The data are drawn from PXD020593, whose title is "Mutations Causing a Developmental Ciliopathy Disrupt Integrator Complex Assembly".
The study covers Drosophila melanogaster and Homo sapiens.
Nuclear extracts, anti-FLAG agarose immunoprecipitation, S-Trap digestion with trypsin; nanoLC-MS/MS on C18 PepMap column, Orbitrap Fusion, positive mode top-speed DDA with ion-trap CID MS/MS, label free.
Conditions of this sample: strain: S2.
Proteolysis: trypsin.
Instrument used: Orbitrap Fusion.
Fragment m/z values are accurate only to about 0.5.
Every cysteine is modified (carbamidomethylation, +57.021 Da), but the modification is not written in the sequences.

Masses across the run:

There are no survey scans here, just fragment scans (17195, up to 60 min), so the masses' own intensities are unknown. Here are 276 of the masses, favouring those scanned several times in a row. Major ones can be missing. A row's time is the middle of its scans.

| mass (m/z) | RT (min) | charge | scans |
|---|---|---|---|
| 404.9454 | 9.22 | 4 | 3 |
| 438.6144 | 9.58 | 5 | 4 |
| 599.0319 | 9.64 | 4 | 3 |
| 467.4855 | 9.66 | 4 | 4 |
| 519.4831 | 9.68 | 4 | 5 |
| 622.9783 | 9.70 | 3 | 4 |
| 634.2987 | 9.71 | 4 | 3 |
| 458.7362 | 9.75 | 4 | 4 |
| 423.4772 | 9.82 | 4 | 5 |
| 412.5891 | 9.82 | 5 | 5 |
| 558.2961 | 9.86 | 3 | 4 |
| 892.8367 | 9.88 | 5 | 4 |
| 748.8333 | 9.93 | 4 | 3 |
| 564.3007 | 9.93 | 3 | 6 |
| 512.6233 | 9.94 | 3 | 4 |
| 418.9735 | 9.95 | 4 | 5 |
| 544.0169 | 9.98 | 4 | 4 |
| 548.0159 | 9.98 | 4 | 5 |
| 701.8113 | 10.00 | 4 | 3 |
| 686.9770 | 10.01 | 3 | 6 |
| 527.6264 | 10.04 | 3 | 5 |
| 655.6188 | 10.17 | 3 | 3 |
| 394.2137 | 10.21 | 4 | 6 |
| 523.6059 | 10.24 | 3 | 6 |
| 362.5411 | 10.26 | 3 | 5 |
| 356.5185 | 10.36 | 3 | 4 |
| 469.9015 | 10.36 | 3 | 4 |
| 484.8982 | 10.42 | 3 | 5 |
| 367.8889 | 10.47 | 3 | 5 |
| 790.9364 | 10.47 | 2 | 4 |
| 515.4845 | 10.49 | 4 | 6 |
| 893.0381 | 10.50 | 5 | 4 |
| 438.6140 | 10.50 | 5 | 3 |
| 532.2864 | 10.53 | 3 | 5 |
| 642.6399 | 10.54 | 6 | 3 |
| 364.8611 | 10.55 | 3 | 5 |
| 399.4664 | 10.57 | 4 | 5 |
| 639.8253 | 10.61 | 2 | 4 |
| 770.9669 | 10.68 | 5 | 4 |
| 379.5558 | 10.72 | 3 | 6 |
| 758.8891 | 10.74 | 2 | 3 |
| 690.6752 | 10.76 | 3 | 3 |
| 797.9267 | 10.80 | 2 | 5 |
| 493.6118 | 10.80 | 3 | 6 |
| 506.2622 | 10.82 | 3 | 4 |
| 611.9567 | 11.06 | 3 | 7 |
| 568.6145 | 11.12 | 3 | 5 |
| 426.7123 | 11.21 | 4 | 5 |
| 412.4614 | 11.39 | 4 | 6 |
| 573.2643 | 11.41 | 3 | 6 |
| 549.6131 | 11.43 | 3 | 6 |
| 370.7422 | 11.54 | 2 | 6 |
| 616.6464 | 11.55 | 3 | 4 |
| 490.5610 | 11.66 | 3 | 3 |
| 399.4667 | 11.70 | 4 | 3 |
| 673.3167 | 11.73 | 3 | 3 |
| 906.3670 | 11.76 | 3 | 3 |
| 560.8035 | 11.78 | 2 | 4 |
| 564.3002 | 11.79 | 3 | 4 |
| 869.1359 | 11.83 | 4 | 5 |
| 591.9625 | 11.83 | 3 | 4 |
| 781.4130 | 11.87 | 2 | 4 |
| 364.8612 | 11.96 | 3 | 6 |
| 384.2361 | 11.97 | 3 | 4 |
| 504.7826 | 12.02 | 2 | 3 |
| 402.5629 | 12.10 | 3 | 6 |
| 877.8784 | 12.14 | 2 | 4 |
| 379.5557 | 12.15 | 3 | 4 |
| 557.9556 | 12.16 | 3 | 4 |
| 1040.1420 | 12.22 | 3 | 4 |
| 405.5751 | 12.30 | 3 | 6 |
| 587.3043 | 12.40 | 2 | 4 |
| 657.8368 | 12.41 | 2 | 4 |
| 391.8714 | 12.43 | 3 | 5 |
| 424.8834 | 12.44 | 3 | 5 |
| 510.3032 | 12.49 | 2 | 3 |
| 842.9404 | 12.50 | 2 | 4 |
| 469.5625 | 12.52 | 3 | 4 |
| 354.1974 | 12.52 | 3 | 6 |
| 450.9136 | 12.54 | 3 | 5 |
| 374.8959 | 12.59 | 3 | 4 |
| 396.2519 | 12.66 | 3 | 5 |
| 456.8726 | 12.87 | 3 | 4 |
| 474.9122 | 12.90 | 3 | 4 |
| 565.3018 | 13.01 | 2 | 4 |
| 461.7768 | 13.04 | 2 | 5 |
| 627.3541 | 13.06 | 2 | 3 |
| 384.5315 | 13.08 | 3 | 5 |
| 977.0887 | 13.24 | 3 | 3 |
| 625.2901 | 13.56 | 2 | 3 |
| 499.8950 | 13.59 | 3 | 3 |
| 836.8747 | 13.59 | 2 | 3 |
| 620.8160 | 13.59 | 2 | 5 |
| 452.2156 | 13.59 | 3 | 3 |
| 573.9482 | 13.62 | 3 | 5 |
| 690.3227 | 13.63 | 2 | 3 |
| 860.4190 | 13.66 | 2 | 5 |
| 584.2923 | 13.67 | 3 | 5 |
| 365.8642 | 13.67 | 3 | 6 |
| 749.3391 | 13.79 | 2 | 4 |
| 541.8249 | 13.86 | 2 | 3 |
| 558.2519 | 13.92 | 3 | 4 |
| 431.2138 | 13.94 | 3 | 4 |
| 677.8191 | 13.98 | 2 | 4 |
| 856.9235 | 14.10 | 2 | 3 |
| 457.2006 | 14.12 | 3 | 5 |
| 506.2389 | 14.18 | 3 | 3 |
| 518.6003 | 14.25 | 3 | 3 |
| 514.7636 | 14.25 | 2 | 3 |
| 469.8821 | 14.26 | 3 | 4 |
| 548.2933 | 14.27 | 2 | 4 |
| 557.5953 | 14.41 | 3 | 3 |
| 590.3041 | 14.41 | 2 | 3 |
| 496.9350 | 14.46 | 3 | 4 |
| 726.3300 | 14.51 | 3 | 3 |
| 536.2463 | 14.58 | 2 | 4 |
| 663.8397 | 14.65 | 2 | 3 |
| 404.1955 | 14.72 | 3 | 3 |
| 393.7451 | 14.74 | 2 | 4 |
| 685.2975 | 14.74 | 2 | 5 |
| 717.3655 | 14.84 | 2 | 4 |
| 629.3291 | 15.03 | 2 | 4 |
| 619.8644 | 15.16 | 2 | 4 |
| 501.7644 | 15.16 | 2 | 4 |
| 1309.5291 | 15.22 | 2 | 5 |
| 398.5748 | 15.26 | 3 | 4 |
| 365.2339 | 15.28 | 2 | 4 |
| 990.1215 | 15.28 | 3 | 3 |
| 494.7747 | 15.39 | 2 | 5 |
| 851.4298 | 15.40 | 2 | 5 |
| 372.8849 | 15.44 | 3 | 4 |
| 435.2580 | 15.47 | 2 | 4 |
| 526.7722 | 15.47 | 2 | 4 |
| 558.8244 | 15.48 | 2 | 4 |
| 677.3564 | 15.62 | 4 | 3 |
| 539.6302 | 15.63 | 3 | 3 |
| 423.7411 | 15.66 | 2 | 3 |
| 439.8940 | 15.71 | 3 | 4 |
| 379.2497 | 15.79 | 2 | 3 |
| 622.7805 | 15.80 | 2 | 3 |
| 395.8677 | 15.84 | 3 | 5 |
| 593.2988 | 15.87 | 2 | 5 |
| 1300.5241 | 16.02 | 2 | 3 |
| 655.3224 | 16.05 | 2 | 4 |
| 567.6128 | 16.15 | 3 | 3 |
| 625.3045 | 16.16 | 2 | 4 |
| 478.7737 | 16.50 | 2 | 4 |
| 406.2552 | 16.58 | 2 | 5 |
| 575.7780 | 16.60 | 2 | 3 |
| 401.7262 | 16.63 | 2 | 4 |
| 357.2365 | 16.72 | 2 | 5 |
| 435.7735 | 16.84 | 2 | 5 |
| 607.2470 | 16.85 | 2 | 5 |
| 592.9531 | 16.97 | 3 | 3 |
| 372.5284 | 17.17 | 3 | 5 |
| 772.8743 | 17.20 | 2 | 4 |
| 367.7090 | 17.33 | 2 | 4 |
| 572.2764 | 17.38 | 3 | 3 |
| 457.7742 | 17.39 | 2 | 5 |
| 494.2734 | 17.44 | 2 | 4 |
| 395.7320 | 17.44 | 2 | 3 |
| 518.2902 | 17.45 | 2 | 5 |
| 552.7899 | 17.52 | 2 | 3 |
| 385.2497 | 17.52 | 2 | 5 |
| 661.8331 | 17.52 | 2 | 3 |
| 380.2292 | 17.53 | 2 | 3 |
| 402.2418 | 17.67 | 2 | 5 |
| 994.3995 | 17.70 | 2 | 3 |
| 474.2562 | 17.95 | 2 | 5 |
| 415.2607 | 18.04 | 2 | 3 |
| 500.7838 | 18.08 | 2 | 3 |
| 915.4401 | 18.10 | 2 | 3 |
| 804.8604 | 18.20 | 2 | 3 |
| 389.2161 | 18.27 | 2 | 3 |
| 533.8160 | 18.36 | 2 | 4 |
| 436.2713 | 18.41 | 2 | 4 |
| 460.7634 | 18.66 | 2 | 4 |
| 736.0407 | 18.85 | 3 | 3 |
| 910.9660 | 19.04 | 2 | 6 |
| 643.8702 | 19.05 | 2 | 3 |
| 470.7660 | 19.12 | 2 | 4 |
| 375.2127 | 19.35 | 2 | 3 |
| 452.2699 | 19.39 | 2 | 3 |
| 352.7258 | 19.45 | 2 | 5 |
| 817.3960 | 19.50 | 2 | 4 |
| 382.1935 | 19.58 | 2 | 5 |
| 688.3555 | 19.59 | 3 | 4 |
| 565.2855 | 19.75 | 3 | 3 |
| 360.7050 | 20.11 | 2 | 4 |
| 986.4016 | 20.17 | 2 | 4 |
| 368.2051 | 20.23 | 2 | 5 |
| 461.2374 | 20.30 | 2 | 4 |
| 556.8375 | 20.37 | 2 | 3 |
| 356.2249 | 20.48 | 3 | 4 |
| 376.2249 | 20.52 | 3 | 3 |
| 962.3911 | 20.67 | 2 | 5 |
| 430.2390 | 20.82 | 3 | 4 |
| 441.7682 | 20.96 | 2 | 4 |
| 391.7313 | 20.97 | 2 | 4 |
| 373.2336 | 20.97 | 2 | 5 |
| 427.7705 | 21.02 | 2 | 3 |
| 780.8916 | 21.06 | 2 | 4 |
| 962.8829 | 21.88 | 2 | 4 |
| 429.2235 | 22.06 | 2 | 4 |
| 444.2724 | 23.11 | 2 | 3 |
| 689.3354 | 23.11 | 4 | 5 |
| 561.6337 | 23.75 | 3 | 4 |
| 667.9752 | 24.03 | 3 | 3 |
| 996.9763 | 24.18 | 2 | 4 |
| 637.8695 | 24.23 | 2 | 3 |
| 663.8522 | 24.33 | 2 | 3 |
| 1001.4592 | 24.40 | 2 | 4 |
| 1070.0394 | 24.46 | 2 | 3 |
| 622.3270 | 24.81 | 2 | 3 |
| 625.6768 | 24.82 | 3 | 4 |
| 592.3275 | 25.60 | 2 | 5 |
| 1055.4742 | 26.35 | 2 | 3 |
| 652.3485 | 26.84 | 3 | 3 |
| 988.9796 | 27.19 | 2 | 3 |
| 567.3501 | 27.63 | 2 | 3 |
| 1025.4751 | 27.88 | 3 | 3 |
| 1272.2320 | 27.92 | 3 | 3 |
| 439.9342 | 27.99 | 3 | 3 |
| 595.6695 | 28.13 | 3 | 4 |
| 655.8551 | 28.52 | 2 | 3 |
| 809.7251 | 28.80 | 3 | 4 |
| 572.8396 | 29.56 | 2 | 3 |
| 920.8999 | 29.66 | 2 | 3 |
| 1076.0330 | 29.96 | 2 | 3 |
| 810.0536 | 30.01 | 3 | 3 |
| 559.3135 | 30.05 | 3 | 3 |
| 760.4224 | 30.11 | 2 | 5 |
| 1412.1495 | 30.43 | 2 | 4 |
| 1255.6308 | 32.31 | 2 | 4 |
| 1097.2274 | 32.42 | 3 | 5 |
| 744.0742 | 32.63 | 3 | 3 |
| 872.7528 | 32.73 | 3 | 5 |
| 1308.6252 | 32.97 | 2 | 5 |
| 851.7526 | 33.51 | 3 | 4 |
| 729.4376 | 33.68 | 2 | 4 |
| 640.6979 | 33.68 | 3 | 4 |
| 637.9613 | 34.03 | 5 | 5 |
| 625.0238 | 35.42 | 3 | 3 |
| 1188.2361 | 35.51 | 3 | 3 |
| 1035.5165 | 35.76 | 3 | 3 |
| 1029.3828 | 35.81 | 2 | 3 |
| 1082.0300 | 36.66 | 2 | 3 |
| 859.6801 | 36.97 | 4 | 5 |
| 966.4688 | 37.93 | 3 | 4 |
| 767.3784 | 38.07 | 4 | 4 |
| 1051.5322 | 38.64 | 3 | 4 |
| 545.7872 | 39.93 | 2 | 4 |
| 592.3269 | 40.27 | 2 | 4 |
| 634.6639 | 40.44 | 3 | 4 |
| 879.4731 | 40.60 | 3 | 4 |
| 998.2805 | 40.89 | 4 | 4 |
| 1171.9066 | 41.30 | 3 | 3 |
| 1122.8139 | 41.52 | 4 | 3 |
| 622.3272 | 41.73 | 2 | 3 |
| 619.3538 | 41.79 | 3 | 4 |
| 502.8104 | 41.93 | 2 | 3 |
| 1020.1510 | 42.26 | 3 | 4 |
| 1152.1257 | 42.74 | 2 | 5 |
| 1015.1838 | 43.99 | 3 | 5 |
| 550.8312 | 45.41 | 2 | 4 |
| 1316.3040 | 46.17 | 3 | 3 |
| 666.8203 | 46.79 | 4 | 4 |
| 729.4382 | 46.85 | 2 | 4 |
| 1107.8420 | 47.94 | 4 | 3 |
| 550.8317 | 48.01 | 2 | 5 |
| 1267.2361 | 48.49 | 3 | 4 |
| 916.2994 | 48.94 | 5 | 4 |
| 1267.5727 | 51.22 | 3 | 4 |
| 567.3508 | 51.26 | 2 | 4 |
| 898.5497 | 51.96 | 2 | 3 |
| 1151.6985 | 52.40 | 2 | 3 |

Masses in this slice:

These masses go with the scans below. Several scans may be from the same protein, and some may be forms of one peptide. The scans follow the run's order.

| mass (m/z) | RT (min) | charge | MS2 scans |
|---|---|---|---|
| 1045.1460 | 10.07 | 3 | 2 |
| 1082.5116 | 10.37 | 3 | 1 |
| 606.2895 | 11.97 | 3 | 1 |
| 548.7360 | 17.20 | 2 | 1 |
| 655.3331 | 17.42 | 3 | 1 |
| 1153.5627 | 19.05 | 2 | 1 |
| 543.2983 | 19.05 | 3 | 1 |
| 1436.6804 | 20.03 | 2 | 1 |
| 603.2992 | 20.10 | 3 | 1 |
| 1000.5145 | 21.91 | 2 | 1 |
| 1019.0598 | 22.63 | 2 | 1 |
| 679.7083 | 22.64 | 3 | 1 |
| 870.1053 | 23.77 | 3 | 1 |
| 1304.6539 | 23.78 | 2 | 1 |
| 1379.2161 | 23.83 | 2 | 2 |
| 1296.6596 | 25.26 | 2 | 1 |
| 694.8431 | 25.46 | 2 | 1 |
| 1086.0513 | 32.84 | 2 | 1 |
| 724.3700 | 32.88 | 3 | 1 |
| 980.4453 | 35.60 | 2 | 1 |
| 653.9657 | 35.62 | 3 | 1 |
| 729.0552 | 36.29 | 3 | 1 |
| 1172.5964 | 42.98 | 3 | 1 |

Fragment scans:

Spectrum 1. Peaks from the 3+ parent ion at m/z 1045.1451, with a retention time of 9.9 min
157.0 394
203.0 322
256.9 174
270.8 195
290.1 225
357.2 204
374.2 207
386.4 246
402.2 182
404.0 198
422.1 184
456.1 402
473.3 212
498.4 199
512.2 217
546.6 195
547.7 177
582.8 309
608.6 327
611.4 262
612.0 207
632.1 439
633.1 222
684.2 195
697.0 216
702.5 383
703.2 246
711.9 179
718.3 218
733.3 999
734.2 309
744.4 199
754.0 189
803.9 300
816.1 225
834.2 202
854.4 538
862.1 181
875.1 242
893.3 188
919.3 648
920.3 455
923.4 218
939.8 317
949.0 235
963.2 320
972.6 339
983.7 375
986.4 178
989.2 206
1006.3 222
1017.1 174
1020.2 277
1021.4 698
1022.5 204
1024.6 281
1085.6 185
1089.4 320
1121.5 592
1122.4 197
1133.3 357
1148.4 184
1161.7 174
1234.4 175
Fragment ions: {"y5": 632.1, "y6 +T": 733.3, "y8 +SV": 919.3, "y10 +TT": 1121.5, "b10": 986.4, "b11 +M(ox)": 1133.3, "b12 +T": 1234.4, "b19^2": 963.2, "b5-17": 456.1, "y5 iso1": 633.1, "y6 iso1": 734.2, "y8 iso1": 920.3, "y10 iso1": 1122.4}
Peptide matches: {"VSNTASTTSHM(ox)TTTNSSNSSTTSVTTQQQK": "90%"}
Source protein: SD08724p (cindr, Q7YU85)

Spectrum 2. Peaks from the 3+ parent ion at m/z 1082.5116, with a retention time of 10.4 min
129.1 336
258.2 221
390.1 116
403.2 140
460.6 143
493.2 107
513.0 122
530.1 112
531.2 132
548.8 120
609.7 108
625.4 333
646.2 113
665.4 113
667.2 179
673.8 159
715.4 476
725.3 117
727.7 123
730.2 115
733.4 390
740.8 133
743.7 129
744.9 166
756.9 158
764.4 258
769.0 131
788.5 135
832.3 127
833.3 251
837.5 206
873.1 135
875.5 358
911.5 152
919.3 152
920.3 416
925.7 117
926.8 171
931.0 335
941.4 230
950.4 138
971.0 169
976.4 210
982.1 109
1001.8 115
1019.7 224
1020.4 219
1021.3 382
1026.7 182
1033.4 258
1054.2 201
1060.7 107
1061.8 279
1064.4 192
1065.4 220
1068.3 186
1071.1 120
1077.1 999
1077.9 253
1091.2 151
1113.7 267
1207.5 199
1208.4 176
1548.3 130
Fragment ions: {"y3 +QQK": 403.2, "y4 +Q": 531.2, "y6 +TT": 733.4, "y9 +TSV": 1020.4, "y18^2": 950.4, "b13^2": 673.8, "b17^2": 875.5, "b19^2 +SN": 976.4, "b20^2 +S": 1019.7, "b22^2 +ST": 1113.7, "b24^2 +TS": 1207.5, "y1-18": 129.1, "y2-17": 258.2, "b21-18^2": 1054.2, "y6-18 or b14-18^2": 715.4, "y7 or b16^2": 832.3, "b18^2 or y8": 919.3}
Peptide matches: {"KVSNTASTTSHMTTTNSSNSSTTSVTTQQQK": "90%"}
Source protein: SD08724p (cindr, Q7YU85)

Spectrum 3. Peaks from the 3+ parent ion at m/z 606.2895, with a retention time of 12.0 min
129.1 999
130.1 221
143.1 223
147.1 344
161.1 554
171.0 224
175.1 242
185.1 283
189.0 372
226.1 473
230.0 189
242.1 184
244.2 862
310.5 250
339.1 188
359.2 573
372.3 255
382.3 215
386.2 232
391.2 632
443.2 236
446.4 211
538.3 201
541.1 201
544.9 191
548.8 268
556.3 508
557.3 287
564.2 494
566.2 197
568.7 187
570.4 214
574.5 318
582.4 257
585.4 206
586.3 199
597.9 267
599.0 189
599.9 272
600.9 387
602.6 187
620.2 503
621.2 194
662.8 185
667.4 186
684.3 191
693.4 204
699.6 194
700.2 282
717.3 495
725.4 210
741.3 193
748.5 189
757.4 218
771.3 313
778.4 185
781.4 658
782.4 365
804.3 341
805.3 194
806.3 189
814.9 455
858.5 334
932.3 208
Fragment ions: {"y1 +K": 147.1, "y2 +P": 244.2, "y3 +K": 372.3, "y4 +A": 443.2, "y5 +L": 556.3, "y6 +Q": 684.3, "y7 +P": 781.4, "y7^2": 391.2, "y10^2 +GEE": 548.8, "y14^2": 757.4, "y15^2 +D": 814.9, "y16^2 +S": 858.5, "b2 +TS": 189.0, "b6": 620.2, "y1-18": 129.1, "y2-18": 226.1, "y6-17": 667.4, "b2-18": 171.0, "a2": 161.1, "b15-18^2 or b8": 778.4, "b6 iso1": 621.2, "y7 iso1": 782.4}
Peptide matches: {"TSDDNSTGEEPQLAKPK": "99%"}
Source protein: SD08724p (cindr, Q7YU85)

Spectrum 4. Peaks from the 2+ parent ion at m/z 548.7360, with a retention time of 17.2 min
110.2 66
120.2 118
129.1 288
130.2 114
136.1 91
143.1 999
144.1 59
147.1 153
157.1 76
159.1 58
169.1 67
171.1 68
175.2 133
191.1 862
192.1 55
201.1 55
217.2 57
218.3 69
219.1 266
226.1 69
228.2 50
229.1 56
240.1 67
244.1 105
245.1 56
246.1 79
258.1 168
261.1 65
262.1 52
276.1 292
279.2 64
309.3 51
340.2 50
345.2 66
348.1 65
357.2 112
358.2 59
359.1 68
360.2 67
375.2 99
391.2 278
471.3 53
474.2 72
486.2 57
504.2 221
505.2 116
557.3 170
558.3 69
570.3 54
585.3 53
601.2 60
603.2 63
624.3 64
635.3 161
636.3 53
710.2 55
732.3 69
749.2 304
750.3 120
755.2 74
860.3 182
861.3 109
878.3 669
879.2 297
Fragment ions: {"y1 +K": 147.1, "y2 +E": 276.1, "y3 +D": 391.2, "y4 +L": 504.2, "y5 +M": 635.3, "y6 +N": 749.2, "y6^2": 375.2, "y7 +E": 878.3, "b2 +SM": 219.1, "b3 +E": 348.1, "y1-18": 129.1, "y2-18": 258.1, "y4-18": 486.2, "y6-17": 732.3, "y7-18": 860.3, "b2-18": 201.1, "a2": 191.1, "y5 iso1": 636.3, "y6 iso1": 750.3, "y7-18 iso1": 861.3, "y7 iso1": 879.2}
Peptide matches: {"SMENMLDEK": "99%"}
Source protein: SD08724p (cindr, Q7YU85)

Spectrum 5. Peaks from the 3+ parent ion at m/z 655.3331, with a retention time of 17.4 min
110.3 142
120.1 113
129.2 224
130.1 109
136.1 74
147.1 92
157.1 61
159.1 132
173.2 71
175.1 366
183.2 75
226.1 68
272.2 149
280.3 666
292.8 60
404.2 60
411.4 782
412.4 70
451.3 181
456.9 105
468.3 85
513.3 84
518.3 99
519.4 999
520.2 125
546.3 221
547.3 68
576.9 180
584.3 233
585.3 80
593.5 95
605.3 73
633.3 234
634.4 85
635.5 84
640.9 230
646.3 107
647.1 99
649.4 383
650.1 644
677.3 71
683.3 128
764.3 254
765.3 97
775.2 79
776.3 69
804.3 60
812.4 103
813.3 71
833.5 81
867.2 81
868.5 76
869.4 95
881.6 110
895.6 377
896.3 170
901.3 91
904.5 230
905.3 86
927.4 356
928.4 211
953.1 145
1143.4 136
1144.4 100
Fragment ions: {"y1 +R": 175.1, "y4^2 +RVE": 280.3, "y6^2 +FD": 411.4, "y8^2 +TD": 519.4, "y9^2 +D": 576.9, "y14^2": 833.5, "y15^2 +A": 869.4, "y16^2 +A": 904.5, "b5": 513.3, "b6 +A": 584.3, "b6^2": 292.8, "b7 +V": 683.3, "b8 +E": 812.4, "b9 +D": 927.4, "b11 +TD": 1143.4, "b12^2 +F": 646.3, "b16^2": 895.6, "y1-18": 157.1, "y6-17": 804.3, "a1": 129.2, "parent-18^3": 649.4, "Imm-F": 120.1, "b6 iso1": 585.3, "b9 iso1": 928.4, "b11 iso1": 1144.4}
Peptide matches: {"RAATIAVEDTDFDRVER": "99%"}
Source protein: SD08724p (cindr, Q7YU85)

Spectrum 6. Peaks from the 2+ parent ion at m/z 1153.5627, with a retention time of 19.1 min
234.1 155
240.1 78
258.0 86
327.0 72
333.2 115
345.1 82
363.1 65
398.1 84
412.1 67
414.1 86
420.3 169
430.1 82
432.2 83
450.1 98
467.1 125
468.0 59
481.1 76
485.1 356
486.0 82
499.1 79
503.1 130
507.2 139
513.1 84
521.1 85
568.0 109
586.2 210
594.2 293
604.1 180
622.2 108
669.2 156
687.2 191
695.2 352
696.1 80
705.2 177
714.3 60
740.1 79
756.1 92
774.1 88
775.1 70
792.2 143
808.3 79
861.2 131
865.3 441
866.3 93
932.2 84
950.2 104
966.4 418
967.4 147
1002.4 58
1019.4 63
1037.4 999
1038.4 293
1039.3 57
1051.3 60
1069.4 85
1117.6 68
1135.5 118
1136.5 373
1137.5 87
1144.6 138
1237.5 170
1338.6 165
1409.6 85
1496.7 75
Fragment ions: {"y2 +SK": 234.1, "y3 +V": 333.2, "y4 +S": 420.3, "y5 +S": 507.2, "y7 +TS": 695.2, "y8 +L": 808.3, "y9 +G": 865.3, "y10 +T": 966.4, "y11 +A": 1037.4, "y12 +V": 1136.5, "y13 +T": 1237.5, "y14 +T": 1338.6, "y15 +A": 1409.6, "y16 +S": 1496.7, "b4": 363.1, "b5 +S": 450.1, "b6 +A": 521.1, "b7 +T": 622.2, "b12": 1069.4, "y11-18": 1019.4, "b3-18": 258.0, "b4-18": 345.1, "b5-18": 432.2, "b6-18": 503.1, "b7-18": 604.1, "b8-18": 705.2, "b9-18": 792.2, "b12-18": 1051.3, "y6 or a7": 594.2, "parent-18^2": 1144.6, "y7 iso1": 696.1, "y9 iso1": 866.3, "y10 iso1": 967.4, "y11 iso1": 1038.4, "y12 iso1": 1137.5}
Peptide matches: {"SSTSSATTSSATTVATGLTSSSVSK": "99%"}
Source protein: SD08724p (cindr, Q7YU85)

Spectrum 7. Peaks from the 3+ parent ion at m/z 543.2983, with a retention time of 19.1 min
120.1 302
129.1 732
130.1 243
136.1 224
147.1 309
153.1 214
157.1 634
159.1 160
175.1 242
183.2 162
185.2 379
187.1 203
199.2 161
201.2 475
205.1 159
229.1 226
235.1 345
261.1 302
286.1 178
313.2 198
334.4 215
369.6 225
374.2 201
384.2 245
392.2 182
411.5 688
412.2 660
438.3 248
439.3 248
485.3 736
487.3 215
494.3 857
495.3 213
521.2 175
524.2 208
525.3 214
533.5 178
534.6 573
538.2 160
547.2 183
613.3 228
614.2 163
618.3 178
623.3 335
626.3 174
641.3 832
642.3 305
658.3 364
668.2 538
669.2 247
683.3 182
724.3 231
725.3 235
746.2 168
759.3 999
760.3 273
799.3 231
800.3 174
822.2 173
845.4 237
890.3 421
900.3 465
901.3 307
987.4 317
Fragment ions: {"y1 +K": 147.1, "y3 +GG": 261.1, "y4 +L": 374.2, "y5 +L": 487.3, "y7 +GN": 658.3, "y8 +T": 759.3, "y9 +M": 890.3, "y10 +P": 987.4, "y10^2": 494.3, "b5": 485.3, "b7 +GV": 641.3, "b8^2 +P": 369.6, "y2-17": 187.1, "b6-18": 524.2, "b7-18": 623.3, "a7": 613.3, "b7 iso1": 642.3, "y8 iso1": 760.3}
Peptide matches: {"KTPTGGVPMTGNLLGGK": "99%"}
Source protein: SD08724p (cindr, Q7YU85)

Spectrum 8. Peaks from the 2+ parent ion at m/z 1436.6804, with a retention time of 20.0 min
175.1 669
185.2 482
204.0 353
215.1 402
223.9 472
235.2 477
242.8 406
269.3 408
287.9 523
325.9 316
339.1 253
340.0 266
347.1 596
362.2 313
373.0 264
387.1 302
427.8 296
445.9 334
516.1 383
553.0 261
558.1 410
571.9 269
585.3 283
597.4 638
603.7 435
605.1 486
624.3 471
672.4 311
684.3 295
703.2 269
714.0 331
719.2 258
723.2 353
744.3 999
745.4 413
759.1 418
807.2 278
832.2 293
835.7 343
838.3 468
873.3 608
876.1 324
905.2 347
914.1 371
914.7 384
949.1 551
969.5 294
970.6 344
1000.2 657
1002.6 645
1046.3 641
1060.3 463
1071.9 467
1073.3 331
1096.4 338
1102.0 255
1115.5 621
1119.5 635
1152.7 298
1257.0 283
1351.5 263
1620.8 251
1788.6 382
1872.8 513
Fragment ions: {"y1 +R": 175.1, "y2 +L": 287.9, "y7": 744.3, "y8 +E": 873.3, "y9 +E": 1002.6, "y10 +I": 1115.5, "y18^2": 914.7, "y20^2 +GN": 1000.2, "b6": 585.3, "b7 +S": 672.4, "b8 +S": 759.1, "b18": 1620.8, "y26-18^2": 1257.0, "a2": 185.2, "y7 iso1": 745.4}
Peptide matches: {"VLESGVSSN(deam)GNGTTGSGDHIEEGTAVQLR": "55%", "VLESGVSSNGN(deam)GTTGSGDHIEEGTAVQLR": "25%", "something unlisted": "20%"}
The site of the modification is ambiguous.
Source protein: SD08724p (cindr, Q7YU85), if the peptide is right

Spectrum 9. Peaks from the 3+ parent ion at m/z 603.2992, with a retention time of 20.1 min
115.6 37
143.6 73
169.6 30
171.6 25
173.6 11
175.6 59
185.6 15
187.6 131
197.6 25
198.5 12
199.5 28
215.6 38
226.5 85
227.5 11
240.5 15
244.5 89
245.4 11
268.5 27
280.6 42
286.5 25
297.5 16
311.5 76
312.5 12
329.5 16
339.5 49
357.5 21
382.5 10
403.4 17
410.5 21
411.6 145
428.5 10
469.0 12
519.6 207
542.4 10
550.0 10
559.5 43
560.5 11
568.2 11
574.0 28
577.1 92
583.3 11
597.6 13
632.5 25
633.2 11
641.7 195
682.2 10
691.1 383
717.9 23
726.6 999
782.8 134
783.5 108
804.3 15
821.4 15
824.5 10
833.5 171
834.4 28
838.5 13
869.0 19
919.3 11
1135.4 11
Relative to scan 5, the neutral mass is about 156.10 Da lighter. The peaks in common include that scan's y1, y4^2, y6^2, y8^2, y9^2 and y14^2. Moved by the same mass: that scan's b5 to 357.5 (b4 here).
Fragment ions: {"y1 +R": 175.6, "y4^2 +RVE": 280.6, "y6^2 +FD": 411.6, "y8^2 +TD": 519.6, "y9^2 +D": 577.1, "y10^2 +E": 641.7, "y11^2 +V": 691.1, "y12^2 +A": 726.6, "y14^2 +TI": 833.5, "b2 +AA": 143.6, "b3 +T": 244.5, "b4 +I": 357.5, "y2-18": 286.5, "b3-18": 226.5, "b4-18": 339.5, "b5-18": 410.5, "a2": 115.6}
Peptide matches: {"AATIAVEDTDFDRVER": "99%"}
Source protein: SD08724p (cindr, Q7YU85)

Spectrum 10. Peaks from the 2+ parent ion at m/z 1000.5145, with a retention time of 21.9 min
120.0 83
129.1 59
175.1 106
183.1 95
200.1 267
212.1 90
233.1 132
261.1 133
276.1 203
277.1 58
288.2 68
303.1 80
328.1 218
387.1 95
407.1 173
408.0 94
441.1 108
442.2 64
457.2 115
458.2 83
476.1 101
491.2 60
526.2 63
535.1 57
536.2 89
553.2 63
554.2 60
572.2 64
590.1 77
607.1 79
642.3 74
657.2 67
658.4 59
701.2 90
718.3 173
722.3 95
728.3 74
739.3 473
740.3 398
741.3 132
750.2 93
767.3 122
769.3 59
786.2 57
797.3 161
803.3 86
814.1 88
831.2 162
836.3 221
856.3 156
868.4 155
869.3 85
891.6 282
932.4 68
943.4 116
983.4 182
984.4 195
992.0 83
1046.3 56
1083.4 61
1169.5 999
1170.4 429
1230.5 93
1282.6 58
Fragment ions: {"y1 +R": 175.1, "y2 +I": 288.2, "y6": 657.2, "y7 +A": 728.3, "y9 +GA": 856.3, "y10 +S": 943.4, "y12 +PE": 1169.5, "y13 +L": 1282.6, "b2 +M(ox)L": 261.1, "b5 +SGA": 476.1, "b6 +N": 590.1, "b7 +Q": 718.3, "b8 +L": 831.2, "b6-18": 572.2, "b7-17": 701.2, "b8-17": 814.1, "a1": 120.0, "a2": 233.1, "a8": 803.3, "y3 or b4-18": 387.1, "y12 iso1": 1170.4}
Peptide matches: {"M(ox)LSGANQLPESGAAGNVVIR": "99%"}
Source protein: SD08724p (cindr, Q7YU85)

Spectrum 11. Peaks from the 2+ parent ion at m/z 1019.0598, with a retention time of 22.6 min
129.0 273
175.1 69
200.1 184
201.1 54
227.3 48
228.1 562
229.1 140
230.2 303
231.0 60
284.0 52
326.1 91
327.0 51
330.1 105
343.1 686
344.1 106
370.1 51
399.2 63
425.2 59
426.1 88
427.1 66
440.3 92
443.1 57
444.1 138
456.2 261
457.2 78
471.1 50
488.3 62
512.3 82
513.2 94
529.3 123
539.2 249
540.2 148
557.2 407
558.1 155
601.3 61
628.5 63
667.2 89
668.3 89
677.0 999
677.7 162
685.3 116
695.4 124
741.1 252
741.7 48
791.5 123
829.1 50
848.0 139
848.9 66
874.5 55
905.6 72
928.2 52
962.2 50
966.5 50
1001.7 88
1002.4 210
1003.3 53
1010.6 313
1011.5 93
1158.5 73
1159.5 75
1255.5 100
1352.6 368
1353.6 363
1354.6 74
Fragment ions: {"y1 +R": 175.1, "y4 +GQQ": 488.3, "y5 +I": 601.3, "y8 +SVS": 874.5, "y10 +GA": 1002.4, "y12 +GV": 1158.5, "y13 +P": 1255.5, "y13^2": 628.5, "y14 +P": 1352.6, "y14^2": 677.0, "y15^2 +K": 741.1, "y16^2 +T": 791.5, "y17^2 +L": 848.0, "y18^2 +D": 905.6, "y19^2 +L": 962.2, "b2 +NL": 228.1, "b3 +D": 343.1, "b4 +L": 456.2, "b5 +T": 557.2, "b6 +K": 685.3, "y4-17": 471.1, "b3-17": 326.1, "b5-18": 539.2, "b6-18": 667.2, "a2": 200.1, "a5": 529.3, "b4 iso1": 457.2, "b5 iso1": 558.1, "y10 iso1": 1003.3, "y14 iso1": 1353.6}
Peptide matches: {"NLDLTKPPGVGASVSIGQQR": "99%"}
Source protein: SD08724p (cindr, Q7YU85)

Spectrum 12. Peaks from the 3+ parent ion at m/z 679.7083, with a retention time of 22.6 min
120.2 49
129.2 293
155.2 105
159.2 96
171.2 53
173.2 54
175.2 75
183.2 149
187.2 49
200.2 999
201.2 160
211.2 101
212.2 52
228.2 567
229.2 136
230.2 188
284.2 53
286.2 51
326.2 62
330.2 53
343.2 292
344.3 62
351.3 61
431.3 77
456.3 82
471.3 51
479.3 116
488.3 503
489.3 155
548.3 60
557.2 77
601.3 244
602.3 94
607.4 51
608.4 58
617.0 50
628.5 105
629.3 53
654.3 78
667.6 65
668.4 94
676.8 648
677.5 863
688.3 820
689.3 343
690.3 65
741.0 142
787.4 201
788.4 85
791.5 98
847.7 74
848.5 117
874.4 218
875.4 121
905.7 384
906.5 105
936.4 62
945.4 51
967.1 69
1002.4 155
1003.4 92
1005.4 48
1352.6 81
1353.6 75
The same neutral mass as scan 11, in a different charge state and at about the same time. Recurring here: scan 11's y8, y10, y13^2, y14, y14^2, y15^2, y16^2 and y18^2.
Fragment ions: {"y1 +R": 175.2, "y3 +QQ": 431.3, "y4 +G": 488.3, "y5 +I": 601.3, "y6 +S": 688.3, "y7 +V": 787.4, "y8 +S": 874.4, "y9 +A": 945.4, "y10 +G": 1002.4, "y13^2 +PGV": 628.5, "y14 +P": 1352.6, "y14^2": 676.8, "y15^2 +K": 741.0, "y16^2 +T": 791.5, "y18^2 +DL": 905.7, "b2 +NL": 228.2, "b4 +DL": 456.3, "b5 +T": 557.2, "b9": 936.4, "y2-17": 286.2, "y4-17": 471.3, "b2-17": 211.2, "b3-17": 326.2, "b13-18^2": 617.0, "a2": 200.2, "b3 or b6^2": 343.2, "y4 iso1": 489.3, "y5 iso1": 602.3, "y6 iso1": 689.3, "y7 iso1": 788.4, "y8 iso1": 875.4, "y10 iso1": 1003.4, "y14 iso1": 1353.6}
Peptide matches: {"NLDLTKPPGVGASVSIGQQR": "99%"}
Source protein: SD08724p (cindr, Q7YU85)

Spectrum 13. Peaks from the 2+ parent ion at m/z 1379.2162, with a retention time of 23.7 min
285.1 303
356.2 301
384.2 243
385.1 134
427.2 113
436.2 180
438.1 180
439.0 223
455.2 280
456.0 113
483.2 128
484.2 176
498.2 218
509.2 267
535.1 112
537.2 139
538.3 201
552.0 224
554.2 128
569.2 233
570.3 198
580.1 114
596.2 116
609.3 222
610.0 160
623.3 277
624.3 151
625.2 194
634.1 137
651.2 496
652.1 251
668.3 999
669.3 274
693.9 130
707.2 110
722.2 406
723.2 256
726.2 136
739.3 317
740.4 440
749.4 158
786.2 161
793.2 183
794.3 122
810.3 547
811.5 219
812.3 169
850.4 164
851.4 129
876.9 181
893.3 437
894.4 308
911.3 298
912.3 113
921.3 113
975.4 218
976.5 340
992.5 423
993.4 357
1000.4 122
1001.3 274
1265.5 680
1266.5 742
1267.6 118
Fragment ions: {"y4": 436.2, "y5 +T": 537.2, "y8 +STS": 812.3, "y10 +ST": 1000.4, "y13 +PPA": 1265.5, "b3 +AVN": 285.1, "b4 +V": 384.2, "b5 +A": 455.2, "b6 +N": 569.2, "b7 +V": 668.3, "b8 +A": 739.3, "b9 +A": 810.3, "b10 +T": 911.3, "y7-18": 707.2, "b5-17": 438.1, "b7-17": 651.2, "b8-17": 722.2, "b9-17": 793.2, "b10-18": 893.3, "b5 iso1": 456.0, "b7-17 iso1": 652.1, "b7 iso1": 669.3, "b9-17 iso1": 794.3, "b9 iso1": 811.5, "b10-18 iso1": 894.4, "b10 iso1": 912.3}
Peptide matches: {"AVNVANVAATVPTGGAVPPASTSTSTSTTK": "90%"}
Source protein: SD08724p (cindr, Q7YU85)

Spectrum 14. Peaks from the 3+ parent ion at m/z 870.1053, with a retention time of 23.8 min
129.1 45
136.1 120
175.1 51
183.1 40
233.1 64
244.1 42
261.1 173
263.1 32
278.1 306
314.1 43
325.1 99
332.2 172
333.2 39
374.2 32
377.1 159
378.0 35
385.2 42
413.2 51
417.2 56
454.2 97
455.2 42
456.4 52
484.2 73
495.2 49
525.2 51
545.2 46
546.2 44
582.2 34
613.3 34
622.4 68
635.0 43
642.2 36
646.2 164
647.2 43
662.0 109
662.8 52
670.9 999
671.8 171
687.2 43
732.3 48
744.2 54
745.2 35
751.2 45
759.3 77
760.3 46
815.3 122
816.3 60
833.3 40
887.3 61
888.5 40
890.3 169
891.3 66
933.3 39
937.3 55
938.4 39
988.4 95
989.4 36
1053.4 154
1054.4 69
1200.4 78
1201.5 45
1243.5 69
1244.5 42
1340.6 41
Fragment ions: {"y1 +R": 175.1, "y3 +NQ": 417.2, "y4 +Q": 545.2, "y5 +T": 646.2, "y6 +I": 759.3, "y7 +Q": 887.3, "y8 +T": 988.4, "y11 +PSA": 1243.5, "y11^2": 622.4, "y12 +P": 1340.6, "y12^2": 670.9, "b2 +M(ox)L": 261.1, "b3 +A": 332.2, "b7": 744.2, "b8 +A": 815.3, "b12^2": 635.0, "y12-18^2": 662.0, "b3-18": 314.1, "a2": 233.1, "y5 iso1": 647.2, "y6 iso1": 760.3, "b8 iso1": 816.3, "y7 iso1": 888.5, "y8 iso1": 989.4, "y11 iso1": 1244.5}
Peptide matches: {"M(ox)LAPSEVAPINEPPSATQITQNQR": "99%"}
Source protein: SD08724p (cindr, Q7YU85)

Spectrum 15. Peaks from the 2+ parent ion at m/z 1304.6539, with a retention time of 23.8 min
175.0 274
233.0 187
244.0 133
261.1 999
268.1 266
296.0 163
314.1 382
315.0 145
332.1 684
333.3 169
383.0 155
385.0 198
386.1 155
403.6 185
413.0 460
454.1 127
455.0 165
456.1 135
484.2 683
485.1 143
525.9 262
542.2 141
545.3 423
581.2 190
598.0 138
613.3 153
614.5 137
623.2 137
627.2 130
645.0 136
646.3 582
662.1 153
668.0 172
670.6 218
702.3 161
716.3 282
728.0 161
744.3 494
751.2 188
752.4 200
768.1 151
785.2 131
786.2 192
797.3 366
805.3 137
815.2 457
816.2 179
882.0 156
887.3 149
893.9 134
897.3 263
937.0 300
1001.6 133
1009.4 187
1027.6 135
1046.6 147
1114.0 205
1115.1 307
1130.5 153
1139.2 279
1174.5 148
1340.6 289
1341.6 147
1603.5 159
The same neutral mass as scan 14, at another charge and at about the same time. Recurring here: that scan's b3, b7, b8, y1, y4, y5, y7 and y12.
Fragment ions: {"y1 +R": 175.0, "y4 +QNQ": 545.3, "y5 +T": 646.3, "y7 +QI": 887.3, "y12": 1340.6, "y16^2": 897.3, "y21^2": 1139.2, "y22^2 +A": 1174.5, "b2 +M(ox)L": 261.1, "b3 +A": 332.1, "b7": 744.3, "b8 +A": 815.2, "b3-18": 314.1, "b6-18": 627.2, "b8-18": 797.3, "a2": 233.0, "a7": 716.3, "b8 iso1": 816.2, "y12 iso1": 1341.6}
Peptide matches: {"M(ox)LAPSEVAPINEPPSATQITQNQR": "99%"}
Source protein: SD08724p (cindr, Q7YU85)

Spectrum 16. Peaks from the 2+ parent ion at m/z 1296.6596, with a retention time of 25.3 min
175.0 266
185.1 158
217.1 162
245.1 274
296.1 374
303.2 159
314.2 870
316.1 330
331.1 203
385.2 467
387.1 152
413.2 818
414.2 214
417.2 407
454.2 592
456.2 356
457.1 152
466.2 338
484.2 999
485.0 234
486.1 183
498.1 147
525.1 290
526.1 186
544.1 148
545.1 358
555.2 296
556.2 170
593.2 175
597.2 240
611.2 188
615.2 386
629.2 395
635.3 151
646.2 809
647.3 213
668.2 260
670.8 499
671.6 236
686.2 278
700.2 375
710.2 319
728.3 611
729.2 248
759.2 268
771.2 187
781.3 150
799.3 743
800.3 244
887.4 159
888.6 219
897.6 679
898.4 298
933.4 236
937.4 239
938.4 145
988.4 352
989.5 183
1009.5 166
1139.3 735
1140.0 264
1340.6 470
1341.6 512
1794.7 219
Compared with scan 15, this peptide measures about 15.99 Da lighter. The peaks in common include that scan's y1, y4, y5, y7, y12, y16^2 and y21^2. Moved by the same mass: that scan's b2 to 245.1, b3 to 316.1, b7 to 728.3, b8 to 799.3.
Fragment ions: {"y1 +R": 175.0, "y2 +Q": 303.2, "y3 +N": 417.2, "y4 +Q": 545.1, "y5 +T": 646.2, "y6 +I": 759.2, "y7 +Q": 887.4, "y8 +T": 988.4, "y12": 1340.6, "y12^2": 670.8, "y16^2": 897.6, "y17^2 +A": 933.4, "y21^2": 1139.3, "b2 +ML": 245.1, "b3 +A": 316.1, "b4 +P": 413.2, "b6 +SE": 629.2, "b7 +V": 728.3, "b8 +A": 799.3, "b10 +PI": 1009.5, "y16-18^2": 888.6, "b6-18": 611.2, "b7-18": 710.2, "b8-18": 781.3, "a2": 217.1, "a4": 385.2, "a7": 700.2, "a8": 771.2, "b4 iso1": 414.2, "y5 iso1": 647.3, "b7 iso1": 729.2, "b8 iso1": 800.3, "y8 iso1": 989.5}
Peptide matches: {"MLAPSEVAPINEPPSATQITQNQR": "99%"}
Source protein: SD08724p (cindr, Q7YU85)

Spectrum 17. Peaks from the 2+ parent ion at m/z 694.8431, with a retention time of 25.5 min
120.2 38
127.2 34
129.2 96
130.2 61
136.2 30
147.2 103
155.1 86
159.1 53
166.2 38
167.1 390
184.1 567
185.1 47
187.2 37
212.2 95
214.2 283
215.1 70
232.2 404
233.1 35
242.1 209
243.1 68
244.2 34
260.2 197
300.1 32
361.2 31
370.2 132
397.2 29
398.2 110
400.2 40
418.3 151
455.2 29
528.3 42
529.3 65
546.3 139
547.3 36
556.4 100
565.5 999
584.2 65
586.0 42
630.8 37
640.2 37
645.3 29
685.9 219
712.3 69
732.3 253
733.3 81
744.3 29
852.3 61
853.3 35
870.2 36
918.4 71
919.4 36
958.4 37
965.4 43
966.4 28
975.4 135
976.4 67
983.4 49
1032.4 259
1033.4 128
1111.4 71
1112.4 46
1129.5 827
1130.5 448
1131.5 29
Fragment ions: {"y1 +K": 147.2, "y3 +TL": 361.2, "y4 +G": 418.3, "y5 +Q": 546.3, "y6 +W": 732.3, "y7 +W": 918.4, "y8 +G": 975.4, "y9 +G": 1032.4, "y10^2 +P": 565.5, "y11^2 +M": 630.8, "y1-18": 129.2, "y4-18": 400.2, "y5-18": 528.3, "y5-17": 529.3, "y8-17": 958.4, "y10-18^2": 556.4, "b4-17": 397.2, "b6-17": 640.2, "a2": 232.2, "b2-18 or y2-18": 242.1, "y2 or b2": 260.2, "y10 or b10": 1129.5, "parent-18^2": 685.9, "Imm-W": 159.1, "y5 iso1": 547.3, "y6 iso1": 733.3, "y7 iso1": 919.4, "y8 iso1": 976.4, "y9 iso1": 1033.4}
Peptide matches: {"QMPGGWWQGTLK": "99%"}
Source protein: SD08724p (cindr, Q7YU85)

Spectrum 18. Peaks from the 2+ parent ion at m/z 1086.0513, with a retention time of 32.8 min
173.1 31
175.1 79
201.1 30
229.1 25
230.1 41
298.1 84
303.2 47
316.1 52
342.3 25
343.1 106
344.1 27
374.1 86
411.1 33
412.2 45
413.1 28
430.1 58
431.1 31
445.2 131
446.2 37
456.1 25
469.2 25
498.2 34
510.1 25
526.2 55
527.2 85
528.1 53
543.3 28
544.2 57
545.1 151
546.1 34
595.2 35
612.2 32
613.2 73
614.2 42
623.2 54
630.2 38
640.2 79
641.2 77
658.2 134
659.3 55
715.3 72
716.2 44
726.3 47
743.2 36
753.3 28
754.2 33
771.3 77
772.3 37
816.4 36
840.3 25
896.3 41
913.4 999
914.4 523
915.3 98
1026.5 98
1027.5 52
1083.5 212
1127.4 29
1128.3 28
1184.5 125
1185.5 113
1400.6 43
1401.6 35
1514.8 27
Fragment ions: {"y2 +QR": 303.2, "y3 +A": 374.1, "y4 +A": 445.2, "y5 +V": 544.2, "y7 +GN": 715.3, "y8 +T": 816.4, "y9 +P": 913.4, "y10 +L": 1026.5, "y11 +G": 1083.5, "y12 +T": 1184.5, "y14 +SE": 1400.6, "b3 +DSL": 316.1, "b4 +N": 430.1, "b5 +D": 545.1, "b7 +IL": 771.3, "y5-18": 526.2, "y9-17": 896.3, "b3-18": 298.1, "b4-18": 412.2, "b5-18": 527.2, "b7-18": 753.3, "b7-17": 754.2, "b8-18": 840.3, "b11-18": 1127.4, "a6": 630.2, "a7": 743.2, "b6 or y6": 658.2, "y4 iso1": 446.2, "b5 iso1": 546.1, "b7 iso1": 772.3, "y9 iso1": 914.4, "y10 iso1": 1027.5, "y12 iso1": 1185.5, "y14 iso1": 1401.6}
Peptide matches: {"DSLNDILSETGLPTGNVAAQR": "90%", "DSLNDILSETGLPTNGVAAQR": "5%"}
The peaks leave doubt about the order of one residue pair.
Source protein: SD08724p (cindr, Q7YU85)

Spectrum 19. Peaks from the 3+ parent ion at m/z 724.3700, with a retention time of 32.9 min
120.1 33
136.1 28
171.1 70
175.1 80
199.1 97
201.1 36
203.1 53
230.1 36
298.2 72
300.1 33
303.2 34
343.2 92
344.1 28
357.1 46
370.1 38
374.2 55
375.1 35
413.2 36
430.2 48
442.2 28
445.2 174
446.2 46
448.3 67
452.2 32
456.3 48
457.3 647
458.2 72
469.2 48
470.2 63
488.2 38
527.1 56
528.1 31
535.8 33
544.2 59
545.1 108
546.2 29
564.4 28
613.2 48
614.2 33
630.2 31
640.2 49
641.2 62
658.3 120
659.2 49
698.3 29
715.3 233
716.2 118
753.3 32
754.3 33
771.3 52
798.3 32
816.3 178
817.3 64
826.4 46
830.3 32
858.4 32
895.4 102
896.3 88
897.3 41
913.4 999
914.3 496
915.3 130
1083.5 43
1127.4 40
The same neutral mass as scan 18, at another charge and at about the same time. The peaks in common include scan 18's y2, y3, y4, y5, y7, y8, y9 and y11.
Fragment ions: {"y1 +R": 175.1, "y2 +Q": 303.2, "y3 +A": 374.2, "y4 +A": 445.2, "y5 +V": 544.2, "y7 +GN": 715.3, "y8 +T": 816.3, "y9 +P": 913.4, "y9^2": 457.3, "y11 +GL": 1083.5, "b2 +DS": 203.1, "b4 +LN": 430.2, "b5 +D": 545.1, "b7 +IL": 771.3, "b8 +S": 858.4, "y3-17": 357.1, "y7-17": 698.3, "y8-18": 798.3, "y9-18": 895.4, "b3-18": 298.2, "b7-18": 753.3, "b7-17": 754.3, "y6 or b6": 658.3, "y4 iso1": 446.2, "b5 iso1": 546.2, "y7 iso1": 716.2, "y8 iso1": 817.3, "y9 iso1": 914.3}
Peptide matches: {"DSLNDILSETGLPTGNVAAQR": "98%"}
Source protein: SD08724p (cindr, Q7YU85)

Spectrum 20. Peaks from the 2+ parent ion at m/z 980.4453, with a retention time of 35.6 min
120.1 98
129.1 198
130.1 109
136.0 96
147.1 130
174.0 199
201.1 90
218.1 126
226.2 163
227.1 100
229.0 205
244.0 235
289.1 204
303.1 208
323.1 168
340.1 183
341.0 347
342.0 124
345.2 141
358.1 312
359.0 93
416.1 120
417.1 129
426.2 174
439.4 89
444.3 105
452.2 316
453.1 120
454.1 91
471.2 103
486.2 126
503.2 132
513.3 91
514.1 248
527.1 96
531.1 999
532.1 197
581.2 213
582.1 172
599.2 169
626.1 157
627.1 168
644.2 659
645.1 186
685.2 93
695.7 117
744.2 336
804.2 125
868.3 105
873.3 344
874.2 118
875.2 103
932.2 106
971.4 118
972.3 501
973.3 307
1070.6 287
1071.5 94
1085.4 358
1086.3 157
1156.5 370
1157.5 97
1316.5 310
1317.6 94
Fragment ions: {"y1 +K": 147.1, "y2 +A": 218.1, "y3 +A": 289.1, "y4 +Y": 452.2, "y5 +E": 581.2, "y6 +Y": 744.2, "y7 +E": 873.3, "y8 +V": 972.3, "y9 +I": 1085.4, "y10 +A": 1156.5, "y11 +C": 1316.5, "b1 +(ac)-M": 174.0, "b2 +E": 303.1, "b3 +N": 417.1, "b4 +N": 531.1, "b5 +I": 644.2, "b6 +C": 804.2, "y1-18": 129.1, "y2-17": 201.1, "b4-17": 514.1, "b5-18": 626.1, "b5-17": 627.1, "a4": 503.2, "parent-18^2": 971.4, "Imm-Y": 136.0, "y4 iso1": 453.1, "b4 iso1": 532.1, "b5 iso1": 645.1, "y7 iso1": 874.2, "y8 iso1": 973.3, "y9 iso1": 1086.3, "y10 iso1": 1157.5, "y11 iso1": 1317.6}
Peptide matches: {"(ac)-MENNICAIVEYEYAAK": "99%"}
Source protein: SD08724p (cindr, Q7YU85)

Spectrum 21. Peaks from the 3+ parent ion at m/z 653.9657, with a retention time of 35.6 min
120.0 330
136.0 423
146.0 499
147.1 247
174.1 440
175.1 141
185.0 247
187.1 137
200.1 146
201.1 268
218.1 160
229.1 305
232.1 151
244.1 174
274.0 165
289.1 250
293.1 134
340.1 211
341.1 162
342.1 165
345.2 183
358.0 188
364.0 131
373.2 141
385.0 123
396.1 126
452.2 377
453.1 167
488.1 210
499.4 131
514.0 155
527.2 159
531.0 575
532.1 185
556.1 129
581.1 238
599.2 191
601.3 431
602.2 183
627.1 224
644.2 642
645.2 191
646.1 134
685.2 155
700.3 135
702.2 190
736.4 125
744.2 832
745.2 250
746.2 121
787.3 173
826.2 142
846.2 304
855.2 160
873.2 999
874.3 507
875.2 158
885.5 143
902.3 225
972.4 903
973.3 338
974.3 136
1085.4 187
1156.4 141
Same neutral mass as scan 20, in a different charge state and at about the same time. Recurring here: that scan's y3, y4, y5, y6, y7, y8, y9 and y10.
Fragment ions: {"y2 +AK": 218.1, "y3 +A": 289.1, "y4 +Y": 452.2, "y5 +E": 581.1, "y6 +Y": 744.2, "y7 +E": 873.2, "y8 +V": 972.4, "y9 +I": 1085.4, "y10 +A": 1156.4, "b1 +(ac)-M": 174.1, "b4 +ENN": 531.0, "b5 +I": 644.2, "y2-17": 201.1, "y7-18": 855.2, "b4-17": 514.0, "b5-17": 627.1, "b6-17": 787.3, "a1": 146.0, "Imm-Y": 136.0, "b4 iso1": 532.1, "b5 iso1": 645.2, "y6 iso1": 745.2, "y7 iso1": 874.3, "y8 iso1": 973.3}
Peptide matches: {"(ac)-MENNICAIVEYEYAAK": "99%"}
Source protein: SD08724p (cindr, Q7YU85)

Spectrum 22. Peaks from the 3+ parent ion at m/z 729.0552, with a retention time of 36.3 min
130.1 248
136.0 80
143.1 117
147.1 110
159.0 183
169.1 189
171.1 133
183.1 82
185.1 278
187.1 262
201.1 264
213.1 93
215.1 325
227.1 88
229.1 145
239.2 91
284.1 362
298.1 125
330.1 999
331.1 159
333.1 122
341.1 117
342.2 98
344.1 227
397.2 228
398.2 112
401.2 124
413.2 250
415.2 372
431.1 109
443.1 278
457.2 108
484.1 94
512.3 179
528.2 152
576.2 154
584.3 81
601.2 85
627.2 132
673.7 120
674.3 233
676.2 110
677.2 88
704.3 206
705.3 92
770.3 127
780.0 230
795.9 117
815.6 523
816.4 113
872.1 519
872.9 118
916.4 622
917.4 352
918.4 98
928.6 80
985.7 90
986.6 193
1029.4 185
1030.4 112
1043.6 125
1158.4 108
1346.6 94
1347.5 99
Fragment ions: {"y1 +K": 147.1, "y2 +W": 333.1, "y4 +GW": 576.2, "y5 +K": 704.3, "y7 +PD": 916.4, "y8 +L": 1029.4, "y9 +E": 1158.4, "y11 +ST": 1346.6, "y11^2": 673.7, "y13^2 +VI": 780.0, "y14^2 +A": 815.6, "y15^2 +I": 872.1, "y16^2 +I": 928.6, "y18^2 +DD": 1043.6, "b2 +VD": 215.1, "b3 +D": 330.1, "b4 +I": 443.1, "b6 +IA": 627.2, "a2": 187.1, "a4": 415.2, "Imm-W": 159.0, "y5 iso1": 705.3, "y7 iso1": 917.4, "y8 iso1": 1030.4, "y11 iso1": 1347.5}
Peptide matches: {"VDDIIAVISTELPDKGWWK": "99%"}
Source protein: SD08724p (cindr, Q7YU85)

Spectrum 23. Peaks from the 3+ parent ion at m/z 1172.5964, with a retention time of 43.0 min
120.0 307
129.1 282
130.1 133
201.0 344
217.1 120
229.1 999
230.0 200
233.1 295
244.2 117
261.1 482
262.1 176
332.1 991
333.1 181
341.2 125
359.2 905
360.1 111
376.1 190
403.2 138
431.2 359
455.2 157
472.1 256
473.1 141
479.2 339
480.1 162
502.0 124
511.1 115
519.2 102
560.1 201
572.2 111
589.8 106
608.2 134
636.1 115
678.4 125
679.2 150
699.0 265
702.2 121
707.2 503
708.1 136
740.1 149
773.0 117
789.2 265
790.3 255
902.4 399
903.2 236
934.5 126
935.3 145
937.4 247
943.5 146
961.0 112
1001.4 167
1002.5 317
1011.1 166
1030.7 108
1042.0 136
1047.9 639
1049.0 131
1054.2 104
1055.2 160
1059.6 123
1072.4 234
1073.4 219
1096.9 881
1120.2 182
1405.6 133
Fragment ions: {"y3 +PDK": 359.2, "y4 +L": 472.1, "y6 +TE": 702.2, "y7 +S": 789.2, "y8 +I": 902.4, "y9 +V": 1001.4, "y10 +A": 1072.4, "y17^2": 935.3, "y25^3": 937.4, "y26^3 +A": 961.0, "y29^3 +FPY": 1096.9, "b2 +VE": 229.1, "b3 +F": 376.1, "b5 +PY": 636.1, "b6 +A": 707.2, "y1-18": 129.1, "a2": 201.0, "a5": 608.2, "y4-17 or b4-18": 455.2, "b12 or y25^2": 1405.6, "Imm-F": 120.0, "y3 iso1": 360.1, "b6 iso1": 708.1, "y8 iso1": 903.2}
Peptide matches: {"VEFPYAPQNDDELELKVDDIIAVISTELPDK": "99%"}
Source protein: SD08724p (cindr, Q7YU85)

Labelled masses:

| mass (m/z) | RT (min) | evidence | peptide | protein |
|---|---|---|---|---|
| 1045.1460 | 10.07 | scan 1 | VSNTASTTSHM(ox)TTTNSSNSSTTSVTTQQQK | cindr |
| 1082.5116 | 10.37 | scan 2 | KVSNTASTTSHMTTTNSSNSSTTSVTTQQQK | cindr |
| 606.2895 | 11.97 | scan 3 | TSDDNSTGEEPQLAKPK | cindr |
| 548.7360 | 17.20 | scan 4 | SMENMLDEK | cindr |
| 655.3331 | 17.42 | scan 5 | RAATIAVEDTDFDRVER | cindr |
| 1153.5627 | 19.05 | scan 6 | SSTSSATTSSATTVATGLTSSSVSK | cindr |
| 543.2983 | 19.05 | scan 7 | KTPTGGVPMTGNLLGGK | cindr |
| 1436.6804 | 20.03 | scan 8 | VLESGVSSN(deam)GNGTTGSGDHIEEGTAVQLR (uncertain) | cindr, if the peptide is right |
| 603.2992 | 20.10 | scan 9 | AATIAVEDTDFDRVER | cindr |
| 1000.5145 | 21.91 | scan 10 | M(ox)LSGANQLPESGAAGNVVIR | cindr |
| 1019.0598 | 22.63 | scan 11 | NLDLTKPPGVGASVSIGQQR | cindr |
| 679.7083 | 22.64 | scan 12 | NLDLTKPPGVGASVSIGQQR | cindr |
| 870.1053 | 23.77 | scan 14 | M(ox)LAPSEVAPINEPPSATQITQNQR | cindr |
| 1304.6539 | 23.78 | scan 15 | M(ox)LAPSEVAPINEPPSATQITQNQR | cindr |
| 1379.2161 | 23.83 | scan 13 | AVNVANVAATVPTGGAVPPASTSTSTSTTK | cindr |
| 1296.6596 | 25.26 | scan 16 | MLAPSEVAPINEPPSATQITQNQR | cindr |
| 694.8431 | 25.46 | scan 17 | QMPGGWWQGTLK | cindr |
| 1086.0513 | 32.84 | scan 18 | DSLNDILSETGLPTGNVAAQR | cindr |
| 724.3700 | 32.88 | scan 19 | DSLNDILSETGLPTGNVAAQR | cindr |
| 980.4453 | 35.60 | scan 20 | (ac)-MENNICAIVEYEYAAK | cindr |
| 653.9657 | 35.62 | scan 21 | (ac)-MENNICAIVEYEYAAK | cindr |
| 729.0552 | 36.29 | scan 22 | VDDIIAVISTELPDKGWWK | cindr |
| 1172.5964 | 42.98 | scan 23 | VEFPYAPQNDDELELKVDDIIAVISTELPDK | cindr |

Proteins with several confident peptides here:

- Scans 1, 2, 3, 4, 5, 6, 7, 9, 10, 11, 12, 13, 14, 15, 16, 17, 18, 19, 20, 21, 22 and 23: 17 peptides of SD08724p (cindr, Q7YU85). These scans cover residues 1-16, 34-45, 177-206, 258-292, 309-363, 409-429, 436-489, 508-524, 549-585 and 649-665 of its 880 residues. Scan 8 may belong here too.